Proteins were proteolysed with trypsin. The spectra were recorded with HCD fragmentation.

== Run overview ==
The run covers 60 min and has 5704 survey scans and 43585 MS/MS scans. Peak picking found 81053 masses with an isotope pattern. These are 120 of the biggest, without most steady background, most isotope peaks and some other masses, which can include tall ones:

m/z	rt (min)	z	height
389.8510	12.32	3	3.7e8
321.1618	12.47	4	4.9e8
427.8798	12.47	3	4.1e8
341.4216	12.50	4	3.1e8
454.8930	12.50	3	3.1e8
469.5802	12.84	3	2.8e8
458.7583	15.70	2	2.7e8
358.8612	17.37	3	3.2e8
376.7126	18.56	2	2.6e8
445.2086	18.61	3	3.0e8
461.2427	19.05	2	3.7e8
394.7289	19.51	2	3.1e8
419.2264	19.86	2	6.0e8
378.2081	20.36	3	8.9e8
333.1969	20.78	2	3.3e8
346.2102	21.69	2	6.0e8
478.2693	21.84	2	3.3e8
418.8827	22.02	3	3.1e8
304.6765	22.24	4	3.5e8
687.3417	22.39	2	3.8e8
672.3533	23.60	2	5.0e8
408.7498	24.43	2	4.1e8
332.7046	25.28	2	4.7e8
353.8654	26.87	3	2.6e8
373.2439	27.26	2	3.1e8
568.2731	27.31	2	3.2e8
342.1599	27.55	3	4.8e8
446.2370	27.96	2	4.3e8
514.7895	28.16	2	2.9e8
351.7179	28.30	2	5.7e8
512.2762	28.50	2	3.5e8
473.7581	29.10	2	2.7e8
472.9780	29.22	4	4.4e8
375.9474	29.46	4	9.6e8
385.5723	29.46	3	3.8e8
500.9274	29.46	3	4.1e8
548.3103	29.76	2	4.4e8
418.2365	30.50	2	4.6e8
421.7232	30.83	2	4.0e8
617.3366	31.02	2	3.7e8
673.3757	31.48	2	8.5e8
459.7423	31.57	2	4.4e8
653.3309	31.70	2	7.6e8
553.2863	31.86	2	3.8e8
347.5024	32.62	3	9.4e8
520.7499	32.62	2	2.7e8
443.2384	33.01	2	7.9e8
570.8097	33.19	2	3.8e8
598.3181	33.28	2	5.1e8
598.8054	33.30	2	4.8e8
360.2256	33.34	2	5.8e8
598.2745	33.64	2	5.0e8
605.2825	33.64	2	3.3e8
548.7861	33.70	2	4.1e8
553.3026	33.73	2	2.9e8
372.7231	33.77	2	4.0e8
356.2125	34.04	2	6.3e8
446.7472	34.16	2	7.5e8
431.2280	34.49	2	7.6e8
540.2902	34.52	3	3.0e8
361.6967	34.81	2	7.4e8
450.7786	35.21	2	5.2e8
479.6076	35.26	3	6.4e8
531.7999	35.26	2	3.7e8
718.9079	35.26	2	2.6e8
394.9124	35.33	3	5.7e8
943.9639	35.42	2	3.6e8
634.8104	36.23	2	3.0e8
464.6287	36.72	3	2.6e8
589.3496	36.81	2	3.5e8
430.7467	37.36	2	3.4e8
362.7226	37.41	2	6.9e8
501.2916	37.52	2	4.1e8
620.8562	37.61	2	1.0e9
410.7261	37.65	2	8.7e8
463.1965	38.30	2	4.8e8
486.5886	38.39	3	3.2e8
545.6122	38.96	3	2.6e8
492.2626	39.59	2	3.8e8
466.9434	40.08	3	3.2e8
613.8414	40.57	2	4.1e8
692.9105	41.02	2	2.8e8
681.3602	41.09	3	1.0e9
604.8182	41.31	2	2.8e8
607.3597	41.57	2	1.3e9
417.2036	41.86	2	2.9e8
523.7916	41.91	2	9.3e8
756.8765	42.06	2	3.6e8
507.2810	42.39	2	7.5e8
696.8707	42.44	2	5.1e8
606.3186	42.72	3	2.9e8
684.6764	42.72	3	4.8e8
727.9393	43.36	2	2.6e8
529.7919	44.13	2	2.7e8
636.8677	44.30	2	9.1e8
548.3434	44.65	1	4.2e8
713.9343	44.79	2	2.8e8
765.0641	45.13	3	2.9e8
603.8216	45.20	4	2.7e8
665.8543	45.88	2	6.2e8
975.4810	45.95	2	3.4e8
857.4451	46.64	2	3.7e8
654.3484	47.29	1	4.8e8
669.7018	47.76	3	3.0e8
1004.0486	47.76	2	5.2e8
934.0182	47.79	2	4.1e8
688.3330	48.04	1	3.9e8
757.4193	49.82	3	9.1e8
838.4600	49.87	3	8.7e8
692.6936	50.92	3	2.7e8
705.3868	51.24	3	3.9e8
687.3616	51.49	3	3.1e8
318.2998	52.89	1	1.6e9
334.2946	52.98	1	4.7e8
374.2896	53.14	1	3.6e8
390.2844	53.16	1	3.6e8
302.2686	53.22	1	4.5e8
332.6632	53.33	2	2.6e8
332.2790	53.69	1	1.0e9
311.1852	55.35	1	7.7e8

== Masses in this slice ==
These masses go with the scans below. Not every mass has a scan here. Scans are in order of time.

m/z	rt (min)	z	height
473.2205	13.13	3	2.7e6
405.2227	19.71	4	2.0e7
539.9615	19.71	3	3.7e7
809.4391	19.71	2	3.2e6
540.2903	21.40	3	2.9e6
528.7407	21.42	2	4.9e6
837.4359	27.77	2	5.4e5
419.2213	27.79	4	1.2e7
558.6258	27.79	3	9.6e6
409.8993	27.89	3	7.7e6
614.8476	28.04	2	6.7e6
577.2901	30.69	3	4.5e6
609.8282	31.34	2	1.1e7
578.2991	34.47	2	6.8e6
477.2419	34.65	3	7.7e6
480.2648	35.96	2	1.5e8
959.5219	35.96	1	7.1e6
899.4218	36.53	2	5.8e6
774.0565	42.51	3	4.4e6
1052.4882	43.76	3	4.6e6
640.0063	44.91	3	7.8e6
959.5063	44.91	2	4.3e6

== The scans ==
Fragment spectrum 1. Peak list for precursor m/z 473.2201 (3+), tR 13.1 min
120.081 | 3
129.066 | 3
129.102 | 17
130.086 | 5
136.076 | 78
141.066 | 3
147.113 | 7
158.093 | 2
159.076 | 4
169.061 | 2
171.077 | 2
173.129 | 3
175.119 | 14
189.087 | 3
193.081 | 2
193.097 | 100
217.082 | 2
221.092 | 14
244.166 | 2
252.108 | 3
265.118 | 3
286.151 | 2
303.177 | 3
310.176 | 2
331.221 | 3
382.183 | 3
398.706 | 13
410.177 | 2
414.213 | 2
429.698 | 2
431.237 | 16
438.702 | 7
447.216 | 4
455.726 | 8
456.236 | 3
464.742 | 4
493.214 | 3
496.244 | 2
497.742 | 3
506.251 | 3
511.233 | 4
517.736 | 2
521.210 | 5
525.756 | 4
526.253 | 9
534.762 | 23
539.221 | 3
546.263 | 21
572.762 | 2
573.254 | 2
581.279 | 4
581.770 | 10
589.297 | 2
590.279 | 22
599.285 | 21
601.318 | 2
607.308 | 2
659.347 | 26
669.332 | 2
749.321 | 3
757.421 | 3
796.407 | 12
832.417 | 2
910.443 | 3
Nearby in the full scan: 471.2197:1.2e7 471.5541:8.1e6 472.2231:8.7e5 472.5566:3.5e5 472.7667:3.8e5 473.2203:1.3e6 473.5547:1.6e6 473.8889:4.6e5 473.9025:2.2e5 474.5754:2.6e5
Explained peaks: y(1) (175.119), y(2) (303.177), y(3) (431.237), y(4) (546.263), y(5) (659.347), y(6) (796.407), y(6)²⁺ (398.706), y(7) (910.443), y(7)²⁺ (455.726), y(8)²⁺ (506.251), y(9)²⁺ (534.762), y(10)²⁺ (599.285), b(2) (221.092), y(1)-NH3 (158.093), y(2)-NH3 (286.151), y(3)-NH3 (414.213), y(4)-NH3²⁺ (265.118), y(7)-NH3²⁺ (447.216), y(8)-NH3²⁺ (497.742), y(9)-H2O²⁺ (525.756), y(9)-NH3²⁺ (526.253), y(10)-H2O²⁺ (590.279), a(2) (193.097), internal GT-H2O (141.066), internal GT (159.076), internal NH (252.108), internal GTNH (410.177), Y immonium (136.076)
Candidate: GYEGTNHLDQQR - firm, 99%

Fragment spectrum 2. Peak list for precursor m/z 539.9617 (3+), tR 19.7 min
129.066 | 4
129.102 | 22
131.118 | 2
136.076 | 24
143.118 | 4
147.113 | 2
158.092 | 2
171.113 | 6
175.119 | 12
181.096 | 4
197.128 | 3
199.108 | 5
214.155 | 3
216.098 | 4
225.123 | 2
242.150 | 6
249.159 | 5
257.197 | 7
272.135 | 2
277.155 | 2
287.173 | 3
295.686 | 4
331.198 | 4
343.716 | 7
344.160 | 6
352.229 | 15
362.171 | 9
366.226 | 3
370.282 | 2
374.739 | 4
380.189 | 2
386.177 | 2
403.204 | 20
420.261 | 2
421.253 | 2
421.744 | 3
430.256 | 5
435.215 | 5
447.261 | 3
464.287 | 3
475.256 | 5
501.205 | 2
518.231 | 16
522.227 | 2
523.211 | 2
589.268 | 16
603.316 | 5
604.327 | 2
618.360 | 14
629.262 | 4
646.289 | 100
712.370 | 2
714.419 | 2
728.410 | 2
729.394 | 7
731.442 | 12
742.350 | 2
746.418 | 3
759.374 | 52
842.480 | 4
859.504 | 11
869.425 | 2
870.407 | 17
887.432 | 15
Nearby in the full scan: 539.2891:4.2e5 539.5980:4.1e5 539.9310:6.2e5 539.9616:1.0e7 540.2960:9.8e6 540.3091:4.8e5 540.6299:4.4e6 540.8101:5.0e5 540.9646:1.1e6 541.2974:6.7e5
Explained peaks: y(1) (175.119), y(3) (403.204), y(4) (518.231), y(5) (589.268), y(6) (646.289), y(7) (759.374), y(7)²⁺ (380.189), y(8) (887.432), b(2) (257.197), b(2)²⁺ (129.102), b(5) (618.360), b(6) (731.442), b(6)²⁺ (366.226), b(7) (859.504), b(7)²⁺ (430.256), y(1)-NH3 (158.092), y(2)-NH3 (272.135), y(3)-NH3 (386.177), y(4)-NH3 (501.205), y(6)-NH3 (629.262), y(7)-NH3 (742.350), y(8)-H2O (869.425), y(8)-NH3 (870.407), y(8)-H2O²⁺ (435.215), b(6)-NH3 (714.419), b(7)-NH3 (842.480), b(7)-H2O²⁺ (421.253), b(7)-NH3²⁺ (421.744), internal GA (129.066), internal LG-CO (143.118), internal LG (171.113), internal PT-H2O (181.096), internal PT (199.108), internal IQ-CO (214.155), internal IQ (242.150), internal YI-CO (249.159), internal YI (277.155), internal PTY-H2O (344.160), internal PTY (362.171), internal PTYI (475.256), internal PTYIQ (603.316), Y immonium (136.076)
Candidate: KKPTYIQLGADNNR - firm, 99%

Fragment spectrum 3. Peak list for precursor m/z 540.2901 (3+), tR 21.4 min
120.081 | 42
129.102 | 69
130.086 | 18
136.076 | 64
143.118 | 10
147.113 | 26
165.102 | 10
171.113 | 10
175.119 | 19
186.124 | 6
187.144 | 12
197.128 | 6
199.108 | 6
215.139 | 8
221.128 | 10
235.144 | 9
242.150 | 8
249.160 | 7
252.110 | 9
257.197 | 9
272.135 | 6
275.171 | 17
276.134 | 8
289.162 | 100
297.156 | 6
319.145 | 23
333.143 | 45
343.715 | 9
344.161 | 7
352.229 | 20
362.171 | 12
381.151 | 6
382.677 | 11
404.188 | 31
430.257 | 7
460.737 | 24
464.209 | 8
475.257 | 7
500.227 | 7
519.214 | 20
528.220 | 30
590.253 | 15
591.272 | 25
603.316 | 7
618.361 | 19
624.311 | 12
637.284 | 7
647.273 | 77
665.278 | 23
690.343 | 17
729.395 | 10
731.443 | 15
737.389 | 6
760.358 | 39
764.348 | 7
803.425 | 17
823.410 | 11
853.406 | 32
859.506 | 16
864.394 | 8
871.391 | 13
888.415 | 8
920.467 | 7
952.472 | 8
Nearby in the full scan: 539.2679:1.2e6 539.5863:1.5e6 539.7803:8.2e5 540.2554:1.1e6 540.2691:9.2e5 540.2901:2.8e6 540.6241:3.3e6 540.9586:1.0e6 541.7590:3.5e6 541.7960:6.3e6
Relative to scan 2, the neutral mass is about 0.99 Da heavier. Shared peaks include scan 2's b(2), b(2)²⁺, b(5), b(6), b(7), b(7)²⁺ and y(1). Shifted by that mass: scan 2's y(3) to 404.188, y(4) to 519.214, y(5) to 590.253, y(6) to 647.273, y(7) to 760.358.
Explained peaks: y(1) (175.119), y(2) (289.162), y(3) (404.188), y(4) (519.214), y(5) (590.253), y(6) (647.273), y(7) (760.358), y(8) (888.415), b(2) (257.197), b(2)²⁺ (129.102), b(5) (618.361), b(6) (731.443), b(7) (859.506), b(7)²⁺ (430.257), y(2)-NH3 (272.135), y(8)-NH3 (871.391), internal LG-CO (143.118), internal LG (171.113), internal PT (199.108), internal IQ (242.150), internal PTY-H2O (344.161), internal PTY (362.171), internal PTYI (475.257), internal PTYIQ (603.316), Y immonium (136.076)
Candidate: KKPTYIQLGADN[+0.9840]NR - firm, 99%

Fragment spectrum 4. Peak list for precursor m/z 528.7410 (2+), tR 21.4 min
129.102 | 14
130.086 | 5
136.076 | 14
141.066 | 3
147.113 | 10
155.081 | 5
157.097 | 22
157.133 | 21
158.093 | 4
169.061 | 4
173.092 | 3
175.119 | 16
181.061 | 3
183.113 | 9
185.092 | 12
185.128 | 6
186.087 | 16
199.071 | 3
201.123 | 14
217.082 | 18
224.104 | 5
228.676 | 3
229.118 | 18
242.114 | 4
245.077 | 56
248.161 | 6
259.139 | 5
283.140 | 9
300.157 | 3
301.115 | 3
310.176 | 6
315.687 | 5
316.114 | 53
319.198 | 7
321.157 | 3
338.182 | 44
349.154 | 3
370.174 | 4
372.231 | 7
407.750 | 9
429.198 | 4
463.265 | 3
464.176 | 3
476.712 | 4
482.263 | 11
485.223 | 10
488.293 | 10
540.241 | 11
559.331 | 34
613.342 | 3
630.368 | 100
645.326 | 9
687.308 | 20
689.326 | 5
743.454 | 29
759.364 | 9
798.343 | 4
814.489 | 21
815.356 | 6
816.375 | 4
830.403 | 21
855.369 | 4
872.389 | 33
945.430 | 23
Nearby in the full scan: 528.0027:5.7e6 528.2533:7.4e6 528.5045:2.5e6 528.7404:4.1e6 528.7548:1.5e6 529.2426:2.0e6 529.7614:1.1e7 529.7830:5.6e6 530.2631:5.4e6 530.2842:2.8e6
Explained peaks: y(1) (175.119), y(2) (338.182), y(4) (540.241), y(5) (687.308), y(7) (872.389), y(8)²⁺ (485.223), b(2) (185.092), b(3) (242.114), b(4) (370.174), y(1)-NH3 (158.093), y(2)-NH3 (321.157), y(6)-NH3 (798.343), y(7)-NH3 (855.369), y(8)-NH3²⁺ (476.712), b(3)-H2O (224.104), a(2) (157.097), internal PGQ (283.140), Y immonium (136.076)
Candidate: SPGQFSDYR - firm, 99%

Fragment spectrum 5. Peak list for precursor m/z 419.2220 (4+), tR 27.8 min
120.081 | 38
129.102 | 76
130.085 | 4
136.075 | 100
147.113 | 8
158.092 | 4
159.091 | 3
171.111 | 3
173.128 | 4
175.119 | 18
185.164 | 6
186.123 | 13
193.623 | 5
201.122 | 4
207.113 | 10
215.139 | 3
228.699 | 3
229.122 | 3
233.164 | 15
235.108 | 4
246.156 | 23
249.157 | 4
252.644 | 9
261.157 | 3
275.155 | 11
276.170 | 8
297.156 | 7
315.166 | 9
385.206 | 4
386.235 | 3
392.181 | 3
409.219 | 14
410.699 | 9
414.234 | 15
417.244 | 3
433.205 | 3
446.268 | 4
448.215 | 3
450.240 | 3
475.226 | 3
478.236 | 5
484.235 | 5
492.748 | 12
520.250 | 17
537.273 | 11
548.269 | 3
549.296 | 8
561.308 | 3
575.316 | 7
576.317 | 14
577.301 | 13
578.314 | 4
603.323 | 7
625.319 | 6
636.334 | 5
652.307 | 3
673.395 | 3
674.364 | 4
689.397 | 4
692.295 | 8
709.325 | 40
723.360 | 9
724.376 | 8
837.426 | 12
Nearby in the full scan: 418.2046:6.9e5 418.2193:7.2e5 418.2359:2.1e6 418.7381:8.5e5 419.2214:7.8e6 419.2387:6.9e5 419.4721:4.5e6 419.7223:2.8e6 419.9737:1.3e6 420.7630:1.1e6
Explained peaks: y(1) (175.119), y(2) (246.156), y(3) (409.219), y(4) (537.273), y(5) (652.307), y(6) (709.325), y(7) (837.426), y(8)²⁺ (492.748), b(2) (186.123), b(3) (315.166), b(4) (414.234), b(5) (577.301), y(1)-NH3 (158.092), y(4)-NH3 (520.250), y(6)-NH3 (692.295), y(7)-NH3²⁺ (410.699), y(8)-NH3²⁺ (484.235), b(3)-H2O (297.156), internal YA-CO (207.113), internal LF-CO (233.164), internal YA (235.108), internal LF (261.157), internal FK (276.170), internal EVY (392.181), internal FKGD (448.215), F immonium (120.081), Y immonium (136.075)
Candidate: GKEVYLFKGDQYAR - firm, 99%

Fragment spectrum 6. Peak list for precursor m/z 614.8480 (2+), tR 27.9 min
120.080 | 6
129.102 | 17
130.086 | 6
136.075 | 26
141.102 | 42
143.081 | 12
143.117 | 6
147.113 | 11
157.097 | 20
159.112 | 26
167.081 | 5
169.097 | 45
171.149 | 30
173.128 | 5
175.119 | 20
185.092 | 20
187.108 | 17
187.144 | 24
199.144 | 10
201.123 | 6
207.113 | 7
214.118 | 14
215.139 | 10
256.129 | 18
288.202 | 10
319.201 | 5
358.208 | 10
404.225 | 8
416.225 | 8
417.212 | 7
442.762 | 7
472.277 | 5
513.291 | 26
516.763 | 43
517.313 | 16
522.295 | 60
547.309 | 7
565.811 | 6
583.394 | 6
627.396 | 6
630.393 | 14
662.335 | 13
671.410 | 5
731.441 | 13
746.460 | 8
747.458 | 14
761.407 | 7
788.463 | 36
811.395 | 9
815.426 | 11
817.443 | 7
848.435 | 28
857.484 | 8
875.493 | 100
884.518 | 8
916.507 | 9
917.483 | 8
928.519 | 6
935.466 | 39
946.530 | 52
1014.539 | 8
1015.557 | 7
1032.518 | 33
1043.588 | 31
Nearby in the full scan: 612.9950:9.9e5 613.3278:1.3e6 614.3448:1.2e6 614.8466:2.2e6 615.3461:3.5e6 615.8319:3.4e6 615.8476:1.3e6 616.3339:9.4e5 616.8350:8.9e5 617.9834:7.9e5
Explained peaks: y(1) (175.119), y(5) (583.394), y(6) (746.460), b(2) (143.081), Y immonium (136.075), y(6) 13C (747.458)
Candidate: AATTHYVLPVR as its M+1 isotope - tentative, 40%

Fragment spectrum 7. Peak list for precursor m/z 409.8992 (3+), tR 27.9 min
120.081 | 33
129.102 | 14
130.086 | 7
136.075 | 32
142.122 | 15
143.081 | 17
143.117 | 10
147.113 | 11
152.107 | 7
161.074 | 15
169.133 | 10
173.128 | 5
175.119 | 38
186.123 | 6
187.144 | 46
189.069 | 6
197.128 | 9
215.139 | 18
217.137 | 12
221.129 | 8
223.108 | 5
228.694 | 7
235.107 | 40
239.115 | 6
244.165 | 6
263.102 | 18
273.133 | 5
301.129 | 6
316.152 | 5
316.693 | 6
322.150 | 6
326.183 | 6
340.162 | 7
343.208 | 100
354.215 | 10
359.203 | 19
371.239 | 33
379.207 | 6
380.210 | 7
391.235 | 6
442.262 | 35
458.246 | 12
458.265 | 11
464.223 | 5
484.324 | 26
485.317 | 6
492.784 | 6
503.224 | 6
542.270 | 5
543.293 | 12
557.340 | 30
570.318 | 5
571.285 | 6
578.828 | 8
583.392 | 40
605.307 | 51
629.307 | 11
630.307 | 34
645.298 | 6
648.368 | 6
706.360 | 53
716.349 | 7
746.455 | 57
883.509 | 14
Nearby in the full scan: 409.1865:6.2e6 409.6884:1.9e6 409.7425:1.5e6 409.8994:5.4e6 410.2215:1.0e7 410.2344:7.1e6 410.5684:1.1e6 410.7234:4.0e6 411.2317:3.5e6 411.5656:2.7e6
Explained peaks: y(1) (175.119), y(3) (371.239), y(3)²⁺ (186.123), y(4) (484.324), y(5) (583.392), y(6) (746.455), y(7) (883.509), y(7)²⁺ (442.262), y(8)²⁺ (492.784), y(10)²⁺ (578.828), b(2) (143.081), b(6) (645.298), y(3)-NH3 (354.215), y(10)-NH3²⁺ (570.318), b(5)-H2O (464.223), internal TTH-H2O (322.150), internal TTH (340.162), internal TTHY (503.224), Y immonium (136.075)
Candidate: AATTHYVLPVR - firm, 99%

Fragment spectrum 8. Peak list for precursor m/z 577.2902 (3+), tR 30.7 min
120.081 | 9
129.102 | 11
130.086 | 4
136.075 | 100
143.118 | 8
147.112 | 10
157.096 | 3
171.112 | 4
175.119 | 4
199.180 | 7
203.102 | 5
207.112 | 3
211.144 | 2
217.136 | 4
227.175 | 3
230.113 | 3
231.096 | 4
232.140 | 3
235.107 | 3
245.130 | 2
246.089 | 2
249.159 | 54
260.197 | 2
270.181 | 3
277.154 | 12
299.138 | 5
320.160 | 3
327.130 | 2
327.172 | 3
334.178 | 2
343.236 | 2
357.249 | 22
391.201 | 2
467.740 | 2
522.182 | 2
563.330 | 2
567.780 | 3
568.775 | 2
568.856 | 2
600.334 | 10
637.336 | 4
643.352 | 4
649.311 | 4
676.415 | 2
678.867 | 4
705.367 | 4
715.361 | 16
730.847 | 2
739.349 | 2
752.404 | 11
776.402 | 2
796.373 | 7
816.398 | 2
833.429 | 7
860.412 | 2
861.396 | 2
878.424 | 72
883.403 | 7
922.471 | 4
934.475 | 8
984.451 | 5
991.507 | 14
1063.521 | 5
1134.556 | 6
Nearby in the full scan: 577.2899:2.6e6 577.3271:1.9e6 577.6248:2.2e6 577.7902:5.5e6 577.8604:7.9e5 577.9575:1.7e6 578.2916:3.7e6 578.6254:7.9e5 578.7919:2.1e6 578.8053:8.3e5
Explained peaks: y(1) (147.112), y(6) (705.367), y(7) (776.402), y(8) (833.429), y(9) (934.475), y(9)²⁺ (467.740), y(10) (1063.521), y(11) (1134.556), y(11)²⁺ (567.780), y(12)²⁺ (649.311), y(13)²⁺ (730.847), b(2) (157.096), b(3) (270.181), y(1)-NH3 (130.086), y(5)-H2O (600.334), y(8)-NH3 (816.398), a(2) (129.102), internal TGA (230.113), internal GLY (334.178), Y immonium (136.075)
Candidate: VGLYYAETGASMRPSK - firm, 99%

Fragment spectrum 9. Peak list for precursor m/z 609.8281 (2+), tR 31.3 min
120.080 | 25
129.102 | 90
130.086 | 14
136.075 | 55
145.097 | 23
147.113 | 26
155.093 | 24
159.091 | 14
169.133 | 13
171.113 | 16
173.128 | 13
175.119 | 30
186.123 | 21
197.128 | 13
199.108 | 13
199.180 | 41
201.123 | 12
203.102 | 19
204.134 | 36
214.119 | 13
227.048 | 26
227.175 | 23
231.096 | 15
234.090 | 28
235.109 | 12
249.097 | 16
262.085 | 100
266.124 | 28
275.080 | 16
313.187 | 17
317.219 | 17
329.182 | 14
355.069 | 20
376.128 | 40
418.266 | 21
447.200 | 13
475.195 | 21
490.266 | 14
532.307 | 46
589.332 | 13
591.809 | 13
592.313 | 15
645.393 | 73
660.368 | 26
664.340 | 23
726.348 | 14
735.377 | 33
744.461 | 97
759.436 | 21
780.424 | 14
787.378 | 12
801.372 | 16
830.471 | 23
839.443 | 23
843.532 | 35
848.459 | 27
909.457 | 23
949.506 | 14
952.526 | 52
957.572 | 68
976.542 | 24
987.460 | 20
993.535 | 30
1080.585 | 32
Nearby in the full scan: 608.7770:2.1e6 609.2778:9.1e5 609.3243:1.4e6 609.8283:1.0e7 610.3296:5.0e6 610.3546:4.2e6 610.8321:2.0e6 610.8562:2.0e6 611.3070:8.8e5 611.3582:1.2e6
Explained peaks: y(1) (147.113), y(2) (204.134), y(3) (317.219), y(4) (418.266), y(5) (532.307), y(6) (645.393), y(7) (744.461), y(8) (843.532), y(9) (957.572), b(2) (262.085), b(3) (376.128), b(4) (475.195), y(1)-H2O (129.102), y(1)-NH3 (130.086), y(2)-H2O (186.123), a(2) (234.090), a(4) (447.200), internal NVV (313.187), internal INT (329.182)
Candidate: TC[+57.0215]NVVINTLGK - firm, 99%

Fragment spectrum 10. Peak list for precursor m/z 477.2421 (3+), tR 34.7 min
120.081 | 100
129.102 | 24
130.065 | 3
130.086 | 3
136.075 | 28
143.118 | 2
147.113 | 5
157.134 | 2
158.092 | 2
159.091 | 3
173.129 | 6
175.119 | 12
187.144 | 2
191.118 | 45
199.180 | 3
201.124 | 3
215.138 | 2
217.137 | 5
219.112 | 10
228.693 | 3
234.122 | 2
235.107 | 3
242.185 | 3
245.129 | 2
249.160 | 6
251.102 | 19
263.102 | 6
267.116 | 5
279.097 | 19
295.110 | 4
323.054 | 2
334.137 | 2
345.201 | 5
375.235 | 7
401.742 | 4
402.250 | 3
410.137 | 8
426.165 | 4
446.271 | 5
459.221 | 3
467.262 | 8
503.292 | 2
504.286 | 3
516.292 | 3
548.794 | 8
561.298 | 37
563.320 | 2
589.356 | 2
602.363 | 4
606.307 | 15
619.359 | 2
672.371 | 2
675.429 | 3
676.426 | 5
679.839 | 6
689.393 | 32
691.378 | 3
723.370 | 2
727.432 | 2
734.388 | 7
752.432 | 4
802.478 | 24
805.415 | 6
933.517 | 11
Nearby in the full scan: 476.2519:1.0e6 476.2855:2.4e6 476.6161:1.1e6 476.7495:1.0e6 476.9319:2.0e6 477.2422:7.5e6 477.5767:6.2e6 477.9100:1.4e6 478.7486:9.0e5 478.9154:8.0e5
Explained peaks: y(1) (175.119), y(3) (375.235), y(5) (561.298), y(6) (689.393), y(6)²⁺ (345.201), y(7) (802.478), y(7)²⁺ (401.742), y(8) (933.517), y(8)²⁺ (467.262), y(9)²⁺ (548.794), y(10)²⁺ (606.307), y(11)²⁺ (679.839), b(2) (219.112), b(3) (334.137), y(1)-NH3 (158.092), y(6)-NH3 (672.371), a(2) (191.118), internal SI-CO (173.129), internal SI (201.124), internal FD-CO (235.107), internal LK (242.185), internal DY-CO (251.102), internal FD (263.102), internal YM-CO (267.116), internal DY (279.097), internal YM (295.110), internal DYM (410.137), internal FDY (426.165), F immonium (120.081), Y immonium (136.075)
Candidate: AFDYMLKGESIR - firm, 99%

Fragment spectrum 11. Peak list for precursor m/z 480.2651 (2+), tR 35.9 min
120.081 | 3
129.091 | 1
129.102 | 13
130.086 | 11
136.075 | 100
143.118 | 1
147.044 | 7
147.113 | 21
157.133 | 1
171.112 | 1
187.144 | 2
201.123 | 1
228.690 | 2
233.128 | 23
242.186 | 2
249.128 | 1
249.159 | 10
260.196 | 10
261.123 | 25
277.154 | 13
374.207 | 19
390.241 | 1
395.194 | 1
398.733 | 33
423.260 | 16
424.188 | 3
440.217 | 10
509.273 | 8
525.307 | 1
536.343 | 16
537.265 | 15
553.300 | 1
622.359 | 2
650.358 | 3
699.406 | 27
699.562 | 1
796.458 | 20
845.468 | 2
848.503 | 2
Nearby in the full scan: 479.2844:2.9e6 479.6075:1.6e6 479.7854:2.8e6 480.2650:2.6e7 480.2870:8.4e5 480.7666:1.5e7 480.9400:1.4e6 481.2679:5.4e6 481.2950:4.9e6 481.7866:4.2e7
Explained peaks: y(1) (147.113), y(2) (260.196), y(3) (423.260), y(4) (536.343), y(5) (699.406), y(6) (796.458), y(6)²⁺ (398.733), b(2) (261.123), b(3) (424.188), b(4) (537.265), y(1)-H2O (129.102), y(1)-NH3 (130.086), y(2)-H2O (242.186), a(2) (233.128), a(4) (509.273), internal YI-CO (249.159), internal YI (277.154), internal PYI (374.207), internal IYI (390.241), internal YIY (440.217), internal YIYI (553.300), internal PYIYI (650.358), Y immonium (136.075)
Candidate: YPYIYIK - firm, 99%

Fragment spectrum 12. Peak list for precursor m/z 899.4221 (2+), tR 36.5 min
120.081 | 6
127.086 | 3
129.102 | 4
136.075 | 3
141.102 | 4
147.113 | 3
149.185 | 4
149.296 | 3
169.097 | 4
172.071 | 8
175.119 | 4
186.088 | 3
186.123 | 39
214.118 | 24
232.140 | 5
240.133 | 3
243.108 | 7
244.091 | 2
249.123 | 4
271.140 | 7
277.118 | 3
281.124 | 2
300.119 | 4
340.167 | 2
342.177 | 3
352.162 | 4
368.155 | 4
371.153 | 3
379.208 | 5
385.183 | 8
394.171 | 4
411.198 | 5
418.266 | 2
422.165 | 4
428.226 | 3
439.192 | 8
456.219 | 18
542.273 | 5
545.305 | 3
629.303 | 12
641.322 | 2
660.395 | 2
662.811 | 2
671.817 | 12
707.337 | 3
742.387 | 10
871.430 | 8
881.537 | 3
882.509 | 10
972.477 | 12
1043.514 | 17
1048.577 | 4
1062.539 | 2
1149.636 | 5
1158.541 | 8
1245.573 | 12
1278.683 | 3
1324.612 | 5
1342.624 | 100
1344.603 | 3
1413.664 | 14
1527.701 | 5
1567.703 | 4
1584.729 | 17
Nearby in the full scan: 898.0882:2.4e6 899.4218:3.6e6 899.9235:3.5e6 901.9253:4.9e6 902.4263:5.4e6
Explained peaks: y(1) (175.119), y(2) (232.140), y(3) (379.208), y(4) (542.273), y(5) (629.303), y(6) (742.387), y(7) (871.430), y(8) (972.477), y(9) (1043.514), y(10) (1158.541), y(11) (1245.573), y(12) (1342.624), y(12)²⁺ (671.817), y(13) (1413.664), y(13)²⁺ (707.337), y(14) (1527.701), y(15) (1584.729), b(2) (214.118), b(3) (271.140), b(4) (385.183), b(5) (456.219), y(12)-H2O (1324.612), y(12)-H2O²⁺ (662.811), y(15)-NH3 (1567.703), b(4)-NH3 (368.155), b(5)-NH3 (439.192), a(2) (186.123), a(5) (428.226), internal AP-CO (141.102), internal AP (169.097), internal GN (172.071), internal NA (186.088), internal GNA (243.108), internal PSD (300.119), internal VGNA (342.177), internal APSD (371.153), F immonium (120.081), Y immonium (136.075)
Candidate: NVGNAPSDATELSYFGR - firm, 99%

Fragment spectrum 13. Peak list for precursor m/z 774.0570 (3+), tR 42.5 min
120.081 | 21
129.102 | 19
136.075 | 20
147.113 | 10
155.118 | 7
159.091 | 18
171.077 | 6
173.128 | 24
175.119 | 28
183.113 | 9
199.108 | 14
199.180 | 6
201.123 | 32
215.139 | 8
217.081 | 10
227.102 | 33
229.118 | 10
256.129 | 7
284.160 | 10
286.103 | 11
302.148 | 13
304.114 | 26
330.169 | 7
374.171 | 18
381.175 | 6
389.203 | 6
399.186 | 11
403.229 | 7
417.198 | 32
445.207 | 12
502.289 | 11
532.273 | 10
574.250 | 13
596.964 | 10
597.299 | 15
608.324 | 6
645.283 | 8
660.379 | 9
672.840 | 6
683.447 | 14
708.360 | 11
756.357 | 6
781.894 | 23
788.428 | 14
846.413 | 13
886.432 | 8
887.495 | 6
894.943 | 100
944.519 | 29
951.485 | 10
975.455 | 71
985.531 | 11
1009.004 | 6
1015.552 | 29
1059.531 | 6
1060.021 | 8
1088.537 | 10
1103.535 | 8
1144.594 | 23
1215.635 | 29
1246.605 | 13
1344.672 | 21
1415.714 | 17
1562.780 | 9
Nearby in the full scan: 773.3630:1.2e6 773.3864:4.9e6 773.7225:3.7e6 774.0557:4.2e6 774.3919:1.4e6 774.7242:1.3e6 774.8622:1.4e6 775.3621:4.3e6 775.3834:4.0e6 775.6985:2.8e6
Explained peaks: y(1) (175.119), y(3) (403.229), y(4) (532.273), y(6) (788.428), y(7) (887.495), y(8) (944.519), y(9) (1015.552), y(10) (1144.594), y(11) (1215.635), y(11)²⁺ (608.324), y(12) (1344.672), y(12)²⁺ (672.840), y(13) (1415.714), y(13)²⁺ (708.360), y(14) (1562.780), y(14)²⁺ (781.894), y(15)²⁺ (846.413), y(16)²⁺ (894.943), y(17)²⁺ (951.485), y(18)²⁺ (1009.004), y(19)²⁺ (1059.531), b(2) (201.123), b(4) (417.198), b(10) (1103.535), y(16)-NH3²⁺ (886.432), b(2)-H2O (183.113), b(3)-H2O (284.160), b(4)-H2O (399.186), a(2) (173.128), a(4) (389.203), internal PE-CO (199.108), internal TD (217.081), internal PE (227.102), internal DL (229.118), internal STD-H2O (286.103), internal STD (304.114), internal TDL (330.169), internal PEF (374.171), internal PEFA (445.207), internal PEFAE (574.250), F immonium (120.081)
Candidate: LSTDLPEFAEAEAGVQKEIDR as its M+2 isotope - firm, 99%

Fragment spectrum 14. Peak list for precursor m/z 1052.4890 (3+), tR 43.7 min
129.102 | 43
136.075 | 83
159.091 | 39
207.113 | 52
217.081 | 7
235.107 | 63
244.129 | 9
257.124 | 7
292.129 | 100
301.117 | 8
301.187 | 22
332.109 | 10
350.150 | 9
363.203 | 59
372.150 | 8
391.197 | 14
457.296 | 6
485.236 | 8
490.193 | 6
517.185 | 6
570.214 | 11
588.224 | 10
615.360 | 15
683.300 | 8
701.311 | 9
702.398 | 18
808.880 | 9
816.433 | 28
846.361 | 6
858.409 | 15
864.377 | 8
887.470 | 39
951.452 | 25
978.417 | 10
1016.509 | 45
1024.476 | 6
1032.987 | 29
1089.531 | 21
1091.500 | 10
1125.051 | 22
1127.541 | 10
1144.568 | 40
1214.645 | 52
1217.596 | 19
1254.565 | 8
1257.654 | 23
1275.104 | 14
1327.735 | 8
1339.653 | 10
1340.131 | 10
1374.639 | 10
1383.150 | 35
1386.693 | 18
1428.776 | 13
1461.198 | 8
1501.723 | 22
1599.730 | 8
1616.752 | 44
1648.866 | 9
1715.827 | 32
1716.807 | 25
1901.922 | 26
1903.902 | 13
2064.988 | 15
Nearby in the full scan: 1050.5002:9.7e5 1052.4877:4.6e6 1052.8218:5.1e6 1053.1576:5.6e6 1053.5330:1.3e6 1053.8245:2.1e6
Explained peaks: y(3) (301.187), y(4) (457.296), y(6) (615.360), y(7) (702.398), y(8) (816.433), y(9) (887.470), y(10) (1016.509), y(11) (1144.568), y(12) (1257.654), y(13) (1386.693), y(14) (1501.723), y(15) (1616.752), y(15)²⁺ (808.880), y(16) (1715.827), y(16)²⁺ (858.409), y(17) (1901.922), y(17)²⁺ (951.452), y(18) (2064.988), y(18)²⁺ (1032.987), y(19)²⁺ (1089.531), y(20)²⁺ (1125.051), y(22)²⁺ (1217.596), y(23)²⁺ (1275.104), y(25)²⁺ (1383.150), y(27)²⁺ (1461.198), b(2) (235.107), b(3) (292.129), b(4) (391.197), b(10) (978.417), b(11) (1091.500), b(12) (1254.565), y(1)-H2O (129.102), y(11)-NH3 (1127.541), y(15)-NH3 (1599.730), y(18)-NH3²⁺ (1024.476), y(25)-NH3²⁺ (1374.639), a(2) (207.113), a(4) (363.203), internal SE (217.081), internal GVS (244.129), internal GQA (257.124), internal DGQ (301.117), internal SED (332.109), internal YW (350.150), internal DGQA (372.150), Y immonium (136.075), W immonium (159.091)
Candidate: YAGVSEDGQALYWVDDELQEANSGTRPGK - firm, 99%

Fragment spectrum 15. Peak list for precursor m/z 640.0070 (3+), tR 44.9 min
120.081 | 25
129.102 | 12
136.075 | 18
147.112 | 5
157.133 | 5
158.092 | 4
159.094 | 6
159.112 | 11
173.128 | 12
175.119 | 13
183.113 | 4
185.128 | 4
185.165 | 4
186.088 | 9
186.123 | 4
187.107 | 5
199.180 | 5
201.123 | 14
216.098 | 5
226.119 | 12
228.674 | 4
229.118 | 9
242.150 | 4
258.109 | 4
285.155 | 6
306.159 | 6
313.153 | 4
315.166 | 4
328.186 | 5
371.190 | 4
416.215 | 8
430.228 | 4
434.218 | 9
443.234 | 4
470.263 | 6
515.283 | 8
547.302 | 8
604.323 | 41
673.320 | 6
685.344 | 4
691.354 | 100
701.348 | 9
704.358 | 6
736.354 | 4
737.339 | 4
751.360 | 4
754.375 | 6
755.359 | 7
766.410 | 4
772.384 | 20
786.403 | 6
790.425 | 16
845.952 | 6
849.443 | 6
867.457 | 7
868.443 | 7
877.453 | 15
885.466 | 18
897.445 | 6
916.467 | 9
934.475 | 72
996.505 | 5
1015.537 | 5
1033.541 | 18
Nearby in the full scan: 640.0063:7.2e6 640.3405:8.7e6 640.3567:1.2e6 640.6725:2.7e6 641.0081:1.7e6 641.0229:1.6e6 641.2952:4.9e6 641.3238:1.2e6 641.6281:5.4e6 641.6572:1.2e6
Explained peaks: y(1) (175.119), y(2) (306.159), y(3) (434.218), y(4) (547.302), y(5) (604.323), y(6) (691.354), y(7) (790.425), y(8) (877.453), y(9) (934.475), y(10) (1033.541), b(2) (201.123), b(4) (416.215), b(5) (515.283), b(7) (701.348), b(8) (772.384), b(9) (885.466), y(1)-NH3 (158.092), y(8)-H2O²⁺ (430.228), y(9)-H2O (916.467), y(10)-H2O (1015.537), b(2)-H2O (183.113), b(8)-H2O (754.375), b(8)-NH3 (755.359), b(9)-H2O (867.457), b(9)-NH3 (868.443), a(2) (173.128), internal AL-CO (157.133), internal SV-CO (159.112), internal AL (185.128), internal SV (187.107), internal TN (216.098), internal LQ (242.150), internal ADA (258.109), internal NVA (285.155), internal TNV (315.166), internal ADAL (371.190)
Candidate: VTTNVADALVGSVSGLQMR - firm, 99%

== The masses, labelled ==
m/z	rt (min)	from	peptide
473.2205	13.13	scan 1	GYEGTNHLDQQR
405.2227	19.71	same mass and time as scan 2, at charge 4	KKPTYIQLGADNNR
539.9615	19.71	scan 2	KKPTYIQLGADNNR
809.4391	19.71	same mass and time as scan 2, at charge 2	KKPTYIQLGADNNR
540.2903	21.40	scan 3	KKPTYIQLGADN[+0.9840]NR
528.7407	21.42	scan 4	SPGQFSDYR
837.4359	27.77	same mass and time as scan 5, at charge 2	GKEVYLFKGDQYAR
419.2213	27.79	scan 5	GKEVYLFKGDQYAR
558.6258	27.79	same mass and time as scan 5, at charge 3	GKEVYLFKGDQYAR
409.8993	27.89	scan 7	AATTHYVLPVR
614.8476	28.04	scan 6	AATTHYVLPVR as its M+1 isotope (only a guess)
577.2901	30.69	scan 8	VGLYYAETGASMRPSK
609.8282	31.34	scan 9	TC[+57.0215]NVVINTLGK
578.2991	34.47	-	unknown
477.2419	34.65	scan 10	AFDYMLKGESIR
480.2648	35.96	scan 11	YPYIYIK
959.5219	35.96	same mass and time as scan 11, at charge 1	YPYIYIK
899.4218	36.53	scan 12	NVGNAPSDATELSYFGR
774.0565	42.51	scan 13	LSTDLPEFAEAEAGVQKEIDR as its M+2 isotope
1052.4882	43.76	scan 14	YAGVSEDGQALYWVDDELQEANSGTRPGK
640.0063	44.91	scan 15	VTTNVADALVGSVSGLQMR
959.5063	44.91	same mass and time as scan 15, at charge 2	VTTNVADALVGSVSGLQMR